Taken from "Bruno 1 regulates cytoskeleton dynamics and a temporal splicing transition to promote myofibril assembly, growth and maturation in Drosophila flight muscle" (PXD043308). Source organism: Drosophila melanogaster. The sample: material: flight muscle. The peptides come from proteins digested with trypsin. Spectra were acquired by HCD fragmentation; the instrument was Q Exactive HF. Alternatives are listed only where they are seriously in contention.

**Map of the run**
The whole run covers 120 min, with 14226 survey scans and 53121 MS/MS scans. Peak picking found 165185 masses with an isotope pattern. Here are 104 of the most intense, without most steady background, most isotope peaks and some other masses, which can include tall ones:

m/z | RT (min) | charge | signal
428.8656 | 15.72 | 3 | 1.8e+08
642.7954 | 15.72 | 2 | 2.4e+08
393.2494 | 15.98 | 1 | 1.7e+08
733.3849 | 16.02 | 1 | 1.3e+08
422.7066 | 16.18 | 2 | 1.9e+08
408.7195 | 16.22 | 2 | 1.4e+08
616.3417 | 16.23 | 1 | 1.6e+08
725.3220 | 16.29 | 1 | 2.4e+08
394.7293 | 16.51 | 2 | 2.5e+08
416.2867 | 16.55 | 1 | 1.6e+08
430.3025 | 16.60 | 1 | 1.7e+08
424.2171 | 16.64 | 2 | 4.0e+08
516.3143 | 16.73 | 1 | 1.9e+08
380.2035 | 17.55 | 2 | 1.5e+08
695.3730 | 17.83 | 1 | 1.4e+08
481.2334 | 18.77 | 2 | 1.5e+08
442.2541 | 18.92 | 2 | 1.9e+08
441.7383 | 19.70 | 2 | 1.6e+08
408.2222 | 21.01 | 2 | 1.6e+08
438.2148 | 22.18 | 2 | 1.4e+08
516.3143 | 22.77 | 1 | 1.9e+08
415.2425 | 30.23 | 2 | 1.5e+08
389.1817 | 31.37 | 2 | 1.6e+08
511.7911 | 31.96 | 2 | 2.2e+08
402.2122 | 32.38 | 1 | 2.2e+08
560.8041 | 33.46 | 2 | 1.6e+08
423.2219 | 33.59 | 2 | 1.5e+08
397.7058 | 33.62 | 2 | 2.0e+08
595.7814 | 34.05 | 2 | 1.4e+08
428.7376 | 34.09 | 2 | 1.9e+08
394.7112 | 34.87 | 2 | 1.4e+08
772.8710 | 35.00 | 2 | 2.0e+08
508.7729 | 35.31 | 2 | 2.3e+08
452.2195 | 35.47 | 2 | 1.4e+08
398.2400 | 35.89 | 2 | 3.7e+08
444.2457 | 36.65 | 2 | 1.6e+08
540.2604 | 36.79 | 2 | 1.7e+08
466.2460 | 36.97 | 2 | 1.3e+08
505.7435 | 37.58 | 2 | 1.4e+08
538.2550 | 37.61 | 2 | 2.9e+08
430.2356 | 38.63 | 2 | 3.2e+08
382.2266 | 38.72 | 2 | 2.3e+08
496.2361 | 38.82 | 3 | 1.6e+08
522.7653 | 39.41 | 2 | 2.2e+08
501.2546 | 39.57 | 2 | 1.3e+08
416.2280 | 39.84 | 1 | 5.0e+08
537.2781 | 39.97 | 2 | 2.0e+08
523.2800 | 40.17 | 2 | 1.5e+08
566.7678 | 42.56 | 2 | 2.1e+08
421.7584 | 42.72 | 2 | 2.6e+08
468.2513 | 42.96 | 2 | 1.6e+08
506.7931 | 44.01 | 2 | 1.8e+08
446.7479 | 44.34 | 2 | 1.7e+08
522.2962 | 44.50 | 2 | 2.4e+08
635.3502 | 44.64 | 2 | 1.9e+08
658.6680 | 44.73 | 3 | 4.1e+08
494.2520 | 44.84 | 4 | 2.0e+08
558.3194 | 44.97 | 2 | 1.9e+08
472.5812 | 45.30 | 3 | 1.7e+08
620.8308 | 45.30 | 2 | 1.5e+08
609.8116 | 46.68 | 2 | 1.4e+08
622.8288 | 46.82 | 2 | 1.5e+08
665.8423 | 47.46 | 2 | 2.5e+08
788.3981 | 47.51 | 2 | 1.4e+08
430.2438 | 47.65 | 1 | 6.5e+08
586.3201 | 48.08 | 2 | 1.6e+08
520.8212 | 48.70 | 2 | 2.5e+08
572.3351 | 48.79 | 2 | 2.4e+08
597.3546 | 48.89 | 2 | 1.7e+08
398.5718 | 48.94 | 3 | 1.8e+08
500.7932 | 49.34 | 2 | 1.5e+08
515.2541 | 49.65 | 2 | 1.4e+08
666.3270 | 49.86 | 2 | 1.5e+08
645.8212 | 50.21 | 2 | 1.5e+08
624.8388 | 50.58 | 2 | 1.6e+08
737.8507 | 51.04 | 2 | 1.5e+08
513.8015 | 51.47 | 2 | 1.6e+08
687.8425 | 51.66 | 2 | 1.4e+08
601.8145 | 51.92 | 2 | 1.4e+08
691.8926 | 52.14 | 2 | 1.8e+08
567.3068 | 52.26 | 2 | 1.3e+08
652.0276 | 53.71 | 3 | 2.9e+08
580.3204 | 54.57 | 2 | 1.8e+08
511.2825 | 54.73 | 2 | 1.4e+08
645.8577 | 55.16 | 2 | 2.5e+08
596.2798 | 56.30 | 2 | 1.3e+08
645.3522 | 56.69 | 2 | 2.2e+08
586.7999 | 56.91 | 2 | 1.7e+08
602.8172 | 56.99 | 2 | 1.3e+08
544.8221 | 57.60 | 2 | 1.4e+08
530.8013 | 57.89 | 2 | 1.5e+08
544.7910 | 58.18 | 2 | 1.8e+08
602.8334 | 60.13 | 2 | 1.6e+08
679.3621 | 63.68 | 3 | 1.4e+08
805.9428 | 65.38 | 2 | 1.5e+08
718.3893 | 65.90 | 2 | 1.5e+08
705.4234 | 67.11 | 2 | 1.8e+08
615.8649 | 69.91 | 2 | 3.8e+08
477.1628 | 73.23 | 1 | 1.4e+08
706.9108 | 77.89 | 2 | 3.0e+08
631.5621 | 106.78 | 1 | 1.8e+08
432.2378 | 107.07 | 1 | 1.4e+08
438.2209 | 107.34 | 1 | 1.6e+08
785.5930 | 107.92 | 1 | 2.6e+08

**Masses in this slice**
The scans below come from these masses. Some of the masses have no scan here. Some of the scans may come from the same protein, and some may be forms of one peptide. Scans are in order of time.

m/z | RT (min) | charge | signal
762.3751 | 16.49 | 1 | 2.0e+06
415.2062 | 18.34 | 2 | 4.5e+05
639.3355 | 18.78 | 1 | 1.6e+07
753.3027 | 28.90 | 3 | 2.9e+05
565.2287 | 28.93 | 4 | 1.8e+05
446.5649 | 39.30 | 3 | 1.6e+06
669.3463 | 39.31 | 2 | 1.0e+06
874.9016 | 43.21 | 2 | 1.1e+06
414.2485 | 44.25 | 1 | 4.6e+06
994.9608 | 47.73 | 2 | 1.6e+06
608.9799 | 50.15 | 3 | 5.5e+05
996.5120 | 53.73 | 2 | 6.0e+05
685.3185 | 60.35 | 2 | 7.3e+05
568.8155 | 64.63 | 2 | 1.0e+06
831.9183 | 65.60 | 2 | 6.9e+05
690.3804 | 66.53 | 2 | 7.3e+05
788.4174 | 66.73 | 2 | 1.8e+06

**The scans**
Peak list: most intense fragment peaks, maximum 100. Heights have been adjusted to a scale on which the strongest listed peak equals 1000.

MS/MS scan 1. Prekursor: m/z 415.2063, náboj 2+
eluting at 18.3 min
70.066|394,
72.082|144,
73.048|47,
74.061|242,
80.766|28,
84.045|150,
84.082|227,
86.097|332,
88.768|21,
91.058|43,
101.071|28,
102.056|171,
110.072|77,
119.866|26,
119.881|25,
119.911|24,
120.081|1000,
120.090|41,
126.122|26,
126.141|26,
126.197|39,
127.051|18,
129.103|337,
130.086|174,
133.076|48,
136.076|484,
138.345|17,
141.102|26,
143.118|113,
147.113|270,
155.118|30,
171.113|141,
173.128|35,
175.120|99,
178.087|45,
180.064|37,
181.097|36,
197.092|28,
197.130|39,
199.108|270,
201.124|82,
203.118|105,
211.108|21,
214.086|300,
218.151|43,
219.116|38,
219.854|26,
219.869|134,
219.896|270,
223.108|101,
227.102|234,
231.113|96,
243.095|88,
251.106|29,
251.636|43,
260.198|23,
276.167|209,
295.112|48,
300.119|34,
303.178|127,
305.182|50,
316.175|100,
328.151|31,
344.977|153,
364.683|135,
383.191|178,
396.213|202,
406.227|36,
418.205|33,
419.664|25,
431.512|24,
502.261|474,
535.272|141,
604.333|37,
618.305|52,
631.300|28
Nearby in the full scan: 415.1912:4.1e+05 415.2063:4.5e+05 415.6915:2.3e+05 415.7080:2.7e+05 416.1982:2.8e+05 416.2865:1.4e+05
Peaks accounted for:
| m/z | ion |
|---|---|
| 175.120 | y1+ |
| 276.167 | y2+ |
| 502.261 | y4+ |
| 251.636 | y4++ |
| 631.300 | y5+ |
| 364.683 | y6++ |
| 199.108 | b2+ |
| 328.151 | b3+ |
| 181.097 | b2-H2O+ |
| 74.061 | a1+ |
| 171.113 | a2+ |
| 70.066 | imm P |
| 84.045 | imm E-H2O |
| 102.056 | imm E |
Rank 1: TPEPETR
P(correct): 0.95
Next best: none

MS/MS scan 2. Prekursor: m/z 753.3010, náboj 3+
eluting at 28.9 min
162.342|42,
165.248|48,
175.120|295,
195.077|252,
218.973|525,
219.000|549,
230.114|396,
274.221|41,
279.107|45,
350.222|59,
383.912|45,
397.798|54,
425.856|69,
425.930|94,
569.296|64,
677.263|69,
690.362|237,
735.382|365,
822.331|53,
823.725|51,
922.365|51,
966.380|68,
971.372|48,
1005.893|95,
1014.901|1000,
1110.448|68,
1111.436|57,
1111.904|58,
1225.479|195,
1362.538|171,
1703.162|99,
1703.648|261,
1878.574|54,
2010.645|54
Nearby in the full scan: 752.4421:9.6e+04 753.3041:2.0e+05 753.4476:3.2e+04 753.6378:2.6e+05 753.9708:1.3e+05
Peaks accounted for:
| m/z | ion |
|---|---|
| 175.120 | y1+ |
| 922.365 | y7+ |
| 1110.448 | y9+ |
| 1225.479 | y10+ |
| 1362.538 | y11+ |
| 966.380 | y16++ |
| 1014.901 | y17++ |
| 230.114 | b2+ |
| 1005.893 | y17-H2O++ |
Rank 1: TQPTDESHHDTSEC(+57.02)EEAER
P(correct): 0.90
Next best: none

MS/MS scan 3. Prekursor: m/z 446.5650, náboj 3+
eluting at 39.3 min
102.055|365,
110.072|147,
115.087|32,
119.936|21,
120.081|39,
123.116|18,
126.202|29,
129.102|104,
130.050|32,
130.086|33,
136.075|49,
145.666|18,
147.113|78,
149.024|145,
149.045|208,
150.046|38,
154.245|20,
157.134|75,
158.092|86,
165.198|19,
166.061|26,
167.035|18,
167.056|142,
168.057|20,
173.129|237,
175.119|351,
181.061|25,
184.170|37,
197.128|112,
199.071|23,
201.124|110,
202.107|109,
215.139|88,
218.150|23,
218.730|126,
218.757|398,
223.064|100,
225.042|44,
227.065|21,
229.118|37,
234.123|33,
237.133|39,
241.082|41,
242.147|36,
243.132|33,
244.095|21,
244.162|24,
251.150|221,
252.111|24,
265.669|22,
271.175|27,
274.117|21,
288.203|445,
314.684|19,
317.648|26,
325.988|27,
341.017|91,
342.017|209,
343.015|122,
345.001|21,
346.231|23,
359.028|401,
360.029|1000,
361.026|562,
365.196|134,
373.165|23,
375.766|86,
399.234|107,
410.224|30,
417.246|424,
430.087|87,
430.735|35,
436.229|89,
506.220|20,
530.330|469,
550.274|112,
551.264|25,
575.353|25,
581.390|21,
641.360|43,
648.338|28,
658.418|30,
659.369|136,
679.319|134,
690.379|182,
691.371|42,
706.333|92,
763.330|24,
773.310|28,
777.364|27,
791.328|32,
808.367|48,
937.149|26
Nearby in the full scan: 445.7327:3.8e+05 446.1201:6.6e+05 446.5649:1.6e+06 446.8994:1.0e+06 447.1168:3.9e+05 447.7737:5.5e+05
Peaks accounted for:
| m/z | ion |
|---|---|
| 175.119 | y1+ |
| 288.203 | y2+ |
| 417.246 | y3+ |
| 530.330 | y4+ |
| 265.669 | y4++ |
| 659.369 | y5+ |
| 251.150 | b2+ |
| 365.196 | b3+ |
| 436.229 | b4+ |
| 550.274 | b5+ |
| 679.319 | b6+ |
| 808.367 | b7+ |
| 158.092 | y1-NH3+ |
| 271.175 | y2-NH3+ |
| 399.234 | y3-H2O+ |
| 641.360 | y5-H2O+ |
| 791.328 | b7-NH3+ |
| 102.055 | imm E |
| 110.072 | imm H |
Rank 1: LHNANEEIELR
P(correct): 0.99
Next best: none

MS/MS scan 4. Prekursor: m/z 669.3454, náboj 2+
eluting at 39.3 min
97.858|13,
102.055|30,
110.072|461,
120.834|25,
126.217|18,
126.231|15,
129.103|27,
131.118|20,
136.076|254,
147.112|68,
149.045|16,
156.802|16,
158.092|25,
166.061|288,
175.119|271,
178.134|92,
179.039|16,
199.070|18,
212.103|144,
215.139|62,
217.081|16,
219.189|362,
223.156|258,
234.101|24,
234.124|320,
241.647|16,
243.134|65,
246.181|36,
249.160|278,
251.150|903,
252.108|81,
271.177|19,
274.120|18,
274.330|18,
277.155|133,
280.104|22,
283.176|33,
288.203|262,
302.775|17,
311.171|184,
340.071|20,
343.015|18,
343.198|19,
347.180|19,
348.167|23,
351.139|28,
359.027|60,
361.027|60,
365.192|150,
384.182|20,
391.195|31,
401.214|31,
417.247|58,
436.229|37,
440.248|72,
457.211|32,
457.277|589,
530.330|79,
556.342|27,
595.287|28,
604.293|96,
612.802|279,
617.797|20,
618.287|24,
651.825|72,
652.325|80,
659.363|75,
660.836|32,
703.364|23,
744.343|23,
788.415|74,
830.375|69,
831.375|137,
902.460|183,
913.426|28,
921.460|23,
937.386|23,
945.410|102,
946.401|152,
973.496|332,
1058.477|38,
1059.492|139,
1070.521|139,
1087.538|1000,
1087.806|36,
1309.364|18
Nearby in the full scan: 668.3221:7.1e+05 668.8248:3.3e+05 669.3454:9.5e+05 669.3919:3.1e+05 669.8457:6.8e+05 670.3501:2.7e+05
The same neutral mass as scan 3, at another charge and at about the same time. Recurring here: that scan's b2+, b3+, b4+, y1+, y2+, y3+ and y4+.
Peaks accounted for:
| m/z | ion |
|---|---|
| 175.119 | y1+ |
| 288.203 | y2+ |
| 417.247 | y3+ |
| 530.330 | y4+ |
| 788.415 | y6+ |
| 902.460 | y7+ |
| 973.496 | y8+ |
| 1087.538 | y9+ |
| 612.802 | y10++ |
| 251.150 | b2+ |
| 365.192 | b3+ |
| 436.229 | b4+ |
| 158.092 | y1-NH3+ |
| 271.177 | y2-NH3+ |
| 1070.521 | y9-NH3+ |
| 604.293 | y10-NH3++ |
| 347.180 | b3-H2O+ |
| 348.167 | b3-NH3+ |
| 223.156 | a2+ |
| 660.836 | prec-NH3++ |
| 215.139 | int. EI-CO |
| 243.134 | int. EI |
| 252.108 | int. HN |
| 102.055 | imm E |
| 110.072 | imm H |
Rank 1: LHNANEEIELR
P(correct): 0.99
Next best: none

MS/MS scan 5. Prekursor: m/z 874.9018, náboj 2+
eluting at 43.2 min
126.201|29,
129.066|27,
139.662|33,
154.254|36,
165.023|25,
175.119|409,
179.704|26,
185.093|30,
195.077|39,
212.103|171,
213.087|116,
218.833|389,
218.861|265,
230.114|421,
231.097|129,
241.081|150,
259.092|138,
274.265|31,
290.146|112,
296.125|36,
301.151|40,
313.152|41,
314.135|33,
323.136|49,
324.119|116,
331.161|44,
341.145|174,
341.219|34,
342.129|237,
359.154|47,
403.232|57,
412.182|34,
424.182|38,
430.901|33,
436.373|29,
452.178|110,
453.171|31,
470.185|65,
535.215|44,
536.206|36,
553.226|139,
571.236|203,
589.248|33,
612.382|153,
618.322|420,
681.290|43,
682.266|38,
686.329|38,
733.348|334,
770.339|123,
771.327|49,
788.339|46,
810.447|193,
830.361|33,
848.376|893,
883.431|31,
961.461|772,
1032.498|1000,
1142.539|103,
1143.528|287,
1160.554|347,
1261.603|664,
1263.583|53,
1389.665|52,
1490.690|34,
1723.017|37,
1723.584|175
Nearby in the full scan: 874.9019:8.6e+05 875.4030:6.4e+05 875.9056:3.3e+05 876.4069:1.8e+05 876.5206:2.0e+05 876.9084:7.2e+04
Peaks accounted for:
| m/z | ion |
|---|---|
| 175.119 | y1+ |
| 290.146 | y2+ |
| 403.232 | y3+ |
| 618.322 | y5+ |
| 733.348 | y6+ |
| 848.376 | y7+ |
| 961.461 | y8+ |
| 1032.498 | y9+ |
| 1160.554 | y10+ |
| 1261.603 | y11+ |
| 1389.665 | y12+ |
| 259.092 | b2+ |
| 589.248 | b5+ |
| 788.339 | b7+ |
| 830.361 | y7-H2O+ |
| 1142.539 | y10-H2O+ |
| 1143.528 | y10-NH3+ |
| 686.329 | y12-H2O++ |
| 241.081 | b2-H2O+ |
| 342.129 | b3-H2O+ |
| 470.185 | b4-H2O+ |
| 571.236 | b5-H2O+ |
| 770.339 | b7-H2O+ |
| 231.097 | a2+ |
| 212.103 | int. TQ-H2O |
| 230.114 | int. TQ |
| 301.151 | int. TQA |
| 313.152 | int. TQT-H2O |
| 331.161 | int. TQT |
| 341.145 | int. ETQ-H2O |
| 359.154 | int. ETQ |
Rank 1: EETQTQAIDDSQLDR
P(correct): 0.99
Next best: none

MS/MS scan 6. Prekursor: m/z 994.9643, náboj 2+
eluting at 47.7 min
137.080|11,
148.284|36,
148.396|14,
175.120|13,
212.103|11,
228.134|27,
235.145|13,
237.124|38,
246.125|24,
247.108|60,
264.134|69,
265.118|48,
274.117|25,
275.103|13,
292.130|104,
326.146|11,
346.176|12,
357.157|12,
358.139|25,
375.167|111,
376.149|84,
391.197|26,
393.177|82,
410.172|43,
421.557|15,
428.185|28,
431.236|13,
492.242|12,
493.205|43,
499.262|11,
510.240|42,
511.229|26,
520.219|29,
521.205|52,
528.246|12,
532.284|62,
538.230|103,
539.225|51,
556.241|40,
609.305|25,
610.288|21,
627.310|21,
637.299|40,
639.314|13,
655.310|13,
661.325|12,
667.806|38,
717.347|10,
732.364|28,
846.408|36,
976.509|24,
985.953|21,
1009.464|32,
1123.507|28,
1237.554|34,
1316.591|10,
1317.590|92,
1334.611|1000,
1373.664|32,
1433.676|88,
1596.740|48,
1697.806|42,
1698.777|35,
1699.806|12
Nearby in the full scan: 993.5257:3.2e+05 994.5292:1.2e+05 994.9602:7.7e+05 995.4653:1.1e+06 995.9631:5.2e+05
Peaks accounted for:
| m/z | ion |
|---|---|
| 175.120 | y1+ |
| 431.236 | y4+ |
| 532.284 | y5+ |
| 661.325 | y6+ |
| 732.364 | y7+ |
| 846.408 | y8+ |
| 1009.464 | y9+ |
| 1123.507 | y10+ |
| 1237.554 | y11+ |
| 1334.611 | y12+ |
| 667.806 | y12++ |
| 1433.676 | y13+ |
| 717.347 | y13++ |
| 1596.740 | y14+ |
| 1697.806 | y15+ |
| 292.130 | b2+ |
| 393.177 | b3+ |
| 556.241 | b4+ |
| 655.310 | b5+ |
| 1316.591 | y12-H2O+ |
| 1317.590 | y12-NH3+ |
| 274.117 | b2-H2O+ |
| 275.103 | b2-NH3+ |
| 375.167 | b3-H2O+ |
| 376.149 | b3-NH3+ |
| 538.230 | b4-H2O+ |
| 637.299 | b5-H2O+ |
| 264.134 | a2+ |
| 528.246 | a4+ |
| 627.310 | a5+ |
| 985.953 | prec-H2O++ |
| 212.103 | int. PN |
| 237.124 | int. YT-CO |
| 247.108 | int. YT-H2O |
| 265.118 | int. YT |
| 326.146 | int. PNN |
| 410.172 | int. YTY-H2O |
| 428.185 | int. YTY |
Rank 1: QYTYVPNNYNAETAANR
P(correct): 0.99
Next best: none

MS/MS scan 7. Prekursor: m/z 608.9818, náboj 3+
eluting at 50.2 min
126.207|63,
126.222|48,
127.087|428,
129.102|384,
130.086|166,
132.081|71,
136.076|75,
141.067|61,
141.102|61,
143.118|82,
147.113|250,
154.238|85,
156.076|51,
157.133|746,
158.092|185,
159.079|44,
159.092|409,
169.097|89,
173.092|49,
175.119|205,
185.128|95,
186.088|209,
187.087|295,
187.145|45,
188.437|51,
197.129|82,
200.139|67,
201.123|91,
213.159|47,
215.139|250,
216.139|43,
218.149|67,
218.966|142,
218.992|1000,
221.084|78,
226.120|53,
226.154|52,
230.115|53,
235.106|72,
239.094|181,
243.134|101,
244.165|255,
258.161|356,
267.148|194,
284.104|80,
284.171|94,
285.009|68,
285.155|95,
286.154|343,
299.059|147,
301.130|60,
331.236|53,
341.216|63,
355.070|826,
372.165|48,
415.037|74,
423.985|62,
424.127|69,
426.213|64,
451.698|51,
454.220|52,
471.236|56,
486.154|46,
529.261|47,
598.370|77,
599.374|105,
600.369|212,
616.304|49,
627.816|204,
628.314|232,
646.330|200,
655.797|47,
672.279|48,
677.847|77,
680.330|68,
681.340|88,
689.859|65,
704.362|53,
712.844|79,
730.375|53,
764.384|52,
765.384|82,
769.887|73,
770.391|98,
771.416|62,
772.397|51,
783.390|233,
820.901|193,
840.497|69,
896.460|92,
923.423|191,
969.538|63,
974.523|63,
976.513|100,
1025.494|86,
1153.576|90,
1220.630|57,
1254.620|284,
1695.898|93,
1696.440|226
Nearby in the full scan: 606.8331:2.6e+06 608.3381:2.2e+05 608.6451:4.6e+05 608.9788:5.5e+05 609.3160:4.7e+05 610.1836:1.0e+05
Peaks accounted for:
| m/z | ion |
|---|---|
| 147.113 | y1+ |
| 218.149 | y2+ |
| 331.236 | y3+ |
| 840.497 | y8+ |
| 969.538 | y9+ |
| 1220.630 | y11+ |
| 646.330 | y12++ |
| 689.859 | y13++ |
| 820.901 | y15++ |
| 185.128 | b2+ |
| 129.102 | y1-H2O+ |
| 130.086 | y1-NH3+ |
| 200.139 | y2-H2O+ |
| 201.123 | y2-NH3+ |
| 681.340 | y13-NH3++ |
| 157.133 | a2+ |
Rank 1: AIDFSANHETSLAHLAK
P(correct): 0.98
Next best: none
Probable co-eluting peptide: VWNAVTGAEIHSFQHK [z=3] - y2+ 284.171, b2+ 286.154, b4+ 471.236, y6+ 783.390, y10+ 1153.576, y11+ 1254.620

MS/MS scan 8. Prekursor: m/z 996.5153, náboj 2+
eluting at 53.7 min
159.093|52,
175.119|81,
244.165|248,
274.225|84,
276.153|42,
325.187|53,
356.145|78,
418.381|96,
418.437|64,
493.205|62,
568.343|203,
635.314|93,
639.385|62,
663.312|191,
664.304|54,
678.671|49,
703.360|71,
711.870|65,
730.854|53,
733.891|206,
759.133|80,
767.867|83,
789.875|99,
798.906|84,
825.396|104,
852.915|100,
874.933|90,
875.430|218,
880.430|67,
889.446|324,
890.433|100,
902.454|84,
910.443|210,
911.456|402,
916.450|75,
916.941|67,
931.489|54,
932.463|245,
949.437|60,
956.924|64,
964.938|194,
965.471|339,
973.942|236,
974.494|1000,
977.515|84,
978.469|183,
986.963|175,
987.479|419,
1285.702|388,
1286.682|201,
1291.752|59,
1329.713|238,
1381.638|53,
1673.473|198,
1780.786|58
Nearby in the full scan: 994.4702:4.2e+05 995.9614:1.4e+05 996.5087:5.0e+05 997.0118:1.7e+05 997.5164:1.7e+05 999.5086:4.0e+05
Peaks accounted for: -
Rank 1: no reliable match

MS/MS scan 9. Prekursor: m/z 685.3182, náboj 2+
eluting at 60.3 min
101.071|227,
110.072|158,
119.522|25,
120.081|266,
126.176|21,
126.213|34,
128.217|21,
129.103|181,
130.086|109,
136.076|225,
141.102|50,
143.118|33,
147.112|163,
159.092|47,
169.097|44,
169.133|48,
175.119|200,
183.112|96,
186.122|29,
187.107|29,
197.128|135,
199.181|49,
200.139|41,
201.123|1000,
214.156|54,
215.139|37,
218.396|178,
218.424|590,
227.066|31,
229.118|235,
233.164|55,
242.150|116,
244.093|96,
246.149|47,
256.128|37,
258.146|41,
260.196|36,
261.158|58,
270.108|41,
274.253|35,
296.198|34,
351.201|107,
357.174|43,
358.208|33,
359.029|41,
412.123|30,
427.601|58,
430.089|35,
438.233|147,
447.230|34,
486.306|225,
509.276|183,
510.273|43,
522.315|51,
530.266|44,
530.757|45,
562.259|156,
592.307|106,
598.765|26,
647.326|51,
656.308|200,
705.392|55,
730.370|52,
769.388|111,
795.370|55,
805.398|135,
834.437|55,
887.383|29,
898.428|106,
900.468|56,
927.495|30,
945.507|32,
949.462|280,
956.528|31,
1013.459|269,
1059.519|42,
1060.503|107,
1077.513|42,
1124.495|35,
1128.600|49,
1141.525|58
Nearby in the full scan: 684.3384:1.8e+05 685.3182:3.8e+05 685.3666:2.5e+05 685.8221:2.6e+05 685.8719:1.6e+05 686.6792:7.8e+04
Peaks accounted for:
| m/z | ion |
|---|---|
| 147.112 | y1+ |
| 351.201 | y3+ |
| 438.233 | y4+ |
| 509.276 | y5+ |
| 656.308 | y6+ |
| 769.388 | y7+ |
| 898.428 | y8+ |
| 1013.459 | y9+ |
| 1141.525 | y10+ |
| 229.118 | b2+ |
| 357.174 | b3+ |
| 129.103 | y1-H2O+ |
| 130.086 | y1-NH3+ |
| 592.307 | y6-CH4SO+ |
| 705.392 | y7-CH4SO+ |
| 834.437 | y8-CH4SO+ |
| 949.462 | y9-CH4SO+ |
| 1077.513 | y10-CH4SO+ |
| 1124.495 | y10-NH3+ |
| 562.259 | y10-H2O++ |
| 201.123 | a2+ |
| 101.071 | imm Q |
| 120.081 | imm F |
Rank 1: DLQDELM(+15.99)ASGFK
P(correct): 0.99
Next best: none

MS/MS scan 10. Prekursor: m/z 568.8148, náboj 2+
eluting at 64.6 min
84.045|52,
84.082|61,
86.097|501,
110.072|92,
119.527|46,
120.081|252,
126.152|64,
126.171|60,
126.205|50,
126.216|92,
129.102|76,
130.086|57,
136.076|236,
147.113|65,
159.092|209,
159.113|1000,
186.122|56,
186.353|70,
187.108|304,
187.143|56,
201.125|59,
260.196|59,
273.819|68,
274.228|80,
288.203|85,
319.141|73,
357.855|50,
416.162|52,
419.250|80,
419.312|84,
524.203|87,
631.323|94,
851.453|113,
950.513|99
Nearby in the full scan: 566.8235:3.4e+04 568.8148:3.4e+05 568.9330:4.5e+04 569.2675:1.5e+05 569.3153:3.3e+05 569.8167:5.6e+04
Peaks accounted for:
| m/z | ion |
|---|---|
| 147.113 | y1+ |
| 260.196 | y2+ |
| 851.453 | y7+ |
| 950.513 | y8+ |
| 187.108 | b2+ |
| 129.102 | y1-H2O+ |
| 130.086 | y1-NH3+ |
| 159.113 | a2+ |
| 84.082 | imm K-NH3 |
| 86.097 | imm L/I |
| 120.081 | imm F |
Rank 1: SVVDTFDILK
P(correct): 0.90
Next best: none

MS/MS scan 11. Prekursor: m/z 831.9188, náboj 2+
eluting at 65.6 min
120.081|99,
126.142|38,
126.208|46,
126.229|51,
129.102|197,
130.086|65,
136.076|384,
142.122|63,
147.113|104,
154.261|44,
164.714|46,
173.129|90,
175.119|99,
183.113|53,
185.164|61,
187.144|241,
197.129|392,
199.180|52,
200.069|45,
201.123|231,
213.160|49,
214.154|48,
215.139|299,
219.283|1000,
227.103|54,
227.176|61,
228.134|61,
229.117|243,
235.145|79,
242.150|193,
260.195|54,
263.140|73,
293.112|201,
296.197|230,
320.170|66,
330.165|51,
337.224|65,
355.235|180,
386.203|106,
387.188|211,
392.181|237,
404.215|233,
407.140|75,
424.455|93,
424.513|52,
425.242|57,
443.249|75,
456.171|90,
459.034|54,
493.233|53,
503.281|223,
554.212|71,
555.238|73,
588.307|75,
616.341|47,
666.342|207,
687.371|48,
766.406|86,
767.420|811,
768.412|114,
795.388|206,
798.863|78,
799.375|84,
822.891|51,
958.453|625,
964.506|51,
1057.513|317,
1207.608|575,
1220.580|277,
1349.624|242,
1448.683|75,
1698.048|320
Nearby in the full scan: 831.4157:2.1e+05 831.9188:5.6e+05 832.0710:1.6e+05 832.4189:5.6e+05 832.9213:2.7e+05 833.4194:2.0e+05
Peaks accounted for:
| m/z | ion |
|---|---|
| 147.113 | y1+ |
| 404.215 | y3+ |
| 503.281 | y4+ |
| 666.342 | y5+ |
| 795.388 | y6+ |
| 958.453 | y7+ |
| 1057.513 | y8+ |
| 1220.580 | y9+ |
| 1349.624 | y10+ |
| 1448.683 | y11+ |
| 215.139 | b2+ |
| 443.249 | b4+ |
| 129.102 | y1-H2O+ |
| 130.086 | y1-NH3+ |
| 386.203 | y3-H2O+ |
| 387.188 | y3-NH3+ |
| 197.129 | b2-H2O+ |
| 296.197 | b3-H2O+ |
| 425.242 | b4-H2O+ |
| 588.307 | b5-H2O+ |
| 687.371 | b6-H2O+ |
| 187.144 | a2+ |
| 173.129 | int. TV-CO |
| 183.113 | int. TV-H2O |
| 201.123 | int. TV |
| 228.134 | int. VQ |
| 229.117 | int. VE |
| 235.145 | int. YV-CO |
| 263.140 | int. YV |
| 293.112 | int. EY |
| 330.165 | int. TVE |
| 392.181 | int. VEY |
| 136.076 | imm Y |
Rank 1: LTVEYVYEYVQEK
P(correct): 0.99
Next best: none

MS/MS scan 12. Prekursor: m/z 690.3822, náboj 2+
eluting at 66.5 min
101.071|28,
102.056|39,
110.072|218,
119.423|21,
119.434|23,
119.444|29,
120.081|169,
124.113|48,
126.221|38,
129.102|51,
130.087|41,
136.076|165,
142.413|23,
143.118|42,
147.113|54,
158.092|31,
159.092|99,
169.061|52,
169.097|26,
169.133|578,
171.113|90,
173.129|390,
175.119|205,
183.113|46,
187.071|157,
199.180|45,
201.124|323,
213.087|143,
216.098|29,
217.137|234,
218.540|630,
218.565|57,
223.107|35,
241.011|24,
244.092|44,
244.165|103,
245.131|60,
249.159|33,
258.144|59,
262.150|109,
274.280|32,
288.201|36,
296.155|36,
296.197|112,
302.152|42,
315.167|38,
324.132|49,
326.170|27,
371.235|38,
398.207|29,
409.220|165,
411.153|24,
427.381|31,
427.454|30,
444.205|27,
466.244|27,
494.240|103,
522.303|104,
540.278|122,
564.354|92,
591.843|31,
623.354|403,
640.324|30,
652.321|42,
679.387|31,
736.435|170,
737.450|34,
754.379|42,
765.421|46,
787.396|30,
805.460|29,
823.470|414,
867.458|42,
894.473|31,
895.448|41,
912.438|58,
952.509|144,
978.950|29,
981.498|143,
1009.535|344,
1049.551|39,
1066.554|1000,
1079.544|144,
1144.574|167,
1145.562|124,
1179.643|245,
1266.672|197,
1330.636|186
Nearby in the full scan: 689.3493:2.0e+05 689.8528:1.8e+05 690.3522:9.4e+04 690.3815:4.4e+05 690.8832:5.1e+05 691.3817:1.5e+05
Peaks accounted for:
| m/z | ion |
|---|---|
| 175.119 | y1+ |
| 262.150 | y2+ |
| 409.220 | y3+ |
| 522.303 | y4+ |
| 623.354 | y5+ |
| 736.435 | y6+ |
| 823.470 | y7+ |
| 952.509 | y8+ |
| 1009.535 | y9+ |
| 1066.554 | y10+ |
| 1179.643 | y11+ |
| 1266.672 | y12+ |
| 201.124 | b2+ |
| 371.235 | b4+ |
| 158.092 | y1-NH3+ |
| 805.460 | y7-H2O+ |
| 183.113 | b2-H2O+ |
| 296.197 | b3-H2O+ |
| 173.129 | a2+ |
| 143.118 | int. LG-CO |
| 169.061 | int. GE-H2O |
| 171.113 | int. LG |
| 187.071 | int. GE |
| 244.092 | int. GGE |
| 258.144 | int. SLG |
| 315.167 | int. SLGG |
| 102.056 | imm E |
| 120.081 | imm F |
Rank 1: ISLGGESITLFSR
P(correct): 0.99
Next best: none
Probable co-eluting peptide: LMGLGEHWYSESNYILR [z=3] - b2+ 245.131, y2+ 288.201, b3+ 302.152, y4+ 564.354, y6+ 765.421, y7+ 894.473, y8+ 981.498, y10+ 1330.636

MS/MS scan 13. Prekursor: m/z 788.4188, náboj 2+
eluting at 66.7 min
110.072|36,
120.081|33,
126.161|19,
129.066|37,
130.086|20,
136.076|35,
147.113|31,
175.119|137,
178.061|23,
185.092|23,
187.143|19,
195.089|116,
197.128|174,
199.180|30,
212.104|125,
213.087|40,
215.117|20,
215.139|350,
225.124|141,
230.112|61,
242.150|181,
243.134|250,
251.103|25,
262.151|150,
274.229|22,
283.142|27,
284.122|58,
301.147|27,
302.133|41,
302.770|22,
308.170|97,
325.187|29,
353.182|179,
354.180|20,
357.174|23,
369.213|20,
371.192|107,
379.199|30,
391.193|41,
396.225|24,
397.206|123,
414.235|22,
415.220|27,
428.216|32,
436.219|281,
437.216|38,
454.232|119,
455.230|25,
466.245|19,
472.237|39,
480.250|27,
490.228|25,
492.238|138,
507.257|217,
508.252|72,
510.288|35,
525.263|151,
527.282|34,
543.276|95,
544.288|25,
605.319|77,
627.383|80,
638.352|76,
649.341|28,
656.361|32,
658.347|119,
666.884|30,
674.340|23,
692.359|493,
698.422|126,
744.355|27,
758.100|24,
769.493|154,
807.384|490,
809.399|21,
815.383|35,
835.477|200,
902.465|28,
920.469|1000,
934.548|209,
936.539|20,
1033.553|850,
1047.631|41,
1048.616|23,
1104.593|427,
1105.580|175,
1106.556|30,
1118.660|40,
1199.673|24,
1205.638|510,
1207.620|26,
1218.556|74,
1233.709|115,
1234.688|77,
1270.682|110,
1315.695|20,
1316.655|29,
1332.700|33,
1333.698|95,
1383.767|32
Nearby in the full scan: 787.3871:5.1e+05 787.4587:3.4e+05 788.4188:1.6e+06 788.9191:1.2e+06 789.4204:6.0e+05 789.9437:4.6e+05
Peaks accounted for:
| m/z | ion |
|---|---|
| 175.119 | y1+ |
| 262.151 | y2+ |
| 391.193 | y3+ |
| 492.238 | y4+ |
| 692.359 | y6+ |
| 807.384 | y7+ |
| 920.469 | y8+ |
| 1033.553 | y9+ |
| 1104.593 | y10+ |
| 1205.638 | y11+ |
| 1333.698 | y12+ |
| 243.134 | b2+ |
| 371.192 | b3+ |
| 472.237 | b4+ |
| 543.276 | b5+ |
| 656.361 | b6+ |
| 902.465 | y8-H2O+ |
| 544.288 | y10-NH3++ |
| 1315.695 | y12-H2O+ |
| 658.347 | y12-H2O++ |
| 225.124 | b2-H2O+ |
| 353.182 | b3-H2O+ |
| 454.232 | b4-H2O+ |
| 525.263 | b5-H2O+ |
| 638.352 | b6-H2O+ |
| 215.139 | a2+ |
| 212.104 | int. QT-H2O |
| 230.112 | int. QT |
| 414.235 | int. LQTA |
Rank 1: ELQTAILDSLTESR
P(correct): 0.99
Next best: none
Probable co-eluting peptide: GAIVDAIVHAPELIR [z=2] - b2+ 129.066, b3+ 242.150, b6+ 527.282, y5+ 627.383, y6+ 698.422, y7+ 835.477, y8+ 934.548, y9+ 1047.631

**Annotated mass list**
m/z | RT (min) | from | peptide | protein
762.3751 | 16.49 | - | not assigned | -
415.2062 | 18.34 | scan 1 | TPEPETR | Lmpt
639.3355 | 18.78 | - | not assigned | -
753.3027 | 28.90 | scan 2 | TQPTDESHHDTSEC(+57.02)EEAER | Lmpt
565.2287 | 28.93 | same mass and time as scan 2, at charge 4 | TQPTDESHHDTSEC(+57.02)EEAER | Lmpt
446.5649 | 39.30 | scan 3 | LHNANEEIELR | Lmpt
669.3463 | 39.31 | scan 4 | LHNANEEIELR | Lmpt
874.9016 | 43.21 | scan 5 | EETQTQAIDDSQLDR | Lmpt
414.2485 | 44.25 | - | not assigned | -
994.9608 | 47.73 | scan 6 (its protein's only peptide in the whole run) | QYTYVPNNYNAETAANR | Actn (rests on one peptide)
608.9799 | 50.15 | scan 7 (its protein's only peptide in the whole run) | AIDFSANHETSLAHLAK | RabGGTa (rests on one peptide)
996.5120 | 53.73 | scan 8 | not assigned | -
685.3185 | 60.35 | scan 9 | DLQDELM(+15.99)ASGFK | Lmpt
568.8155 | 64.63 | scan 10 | SVVDTFDILK | Lmpt
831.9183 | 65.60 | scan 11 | LTVEYVYEYVQEK | Lmpt
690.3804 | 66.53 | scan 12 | ISLGGESITLFSR | Lmpt
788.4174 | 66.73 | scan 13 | ELQTAILDSLTESR | Lmpt

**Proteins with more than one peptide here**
- Scans 1, 2, 3, 4, 5, 9, 10, 11, 12 and 13: 9 peptides of Limpet, isoform K (Lmpt, Q7KUQ6). These scans cover residues 1146-1165, 1237-1247, 1279-1290, 1340-1353, 1603-1621, 1877-1889, 2049-2063 and 2130-2139 of its 2147 residues.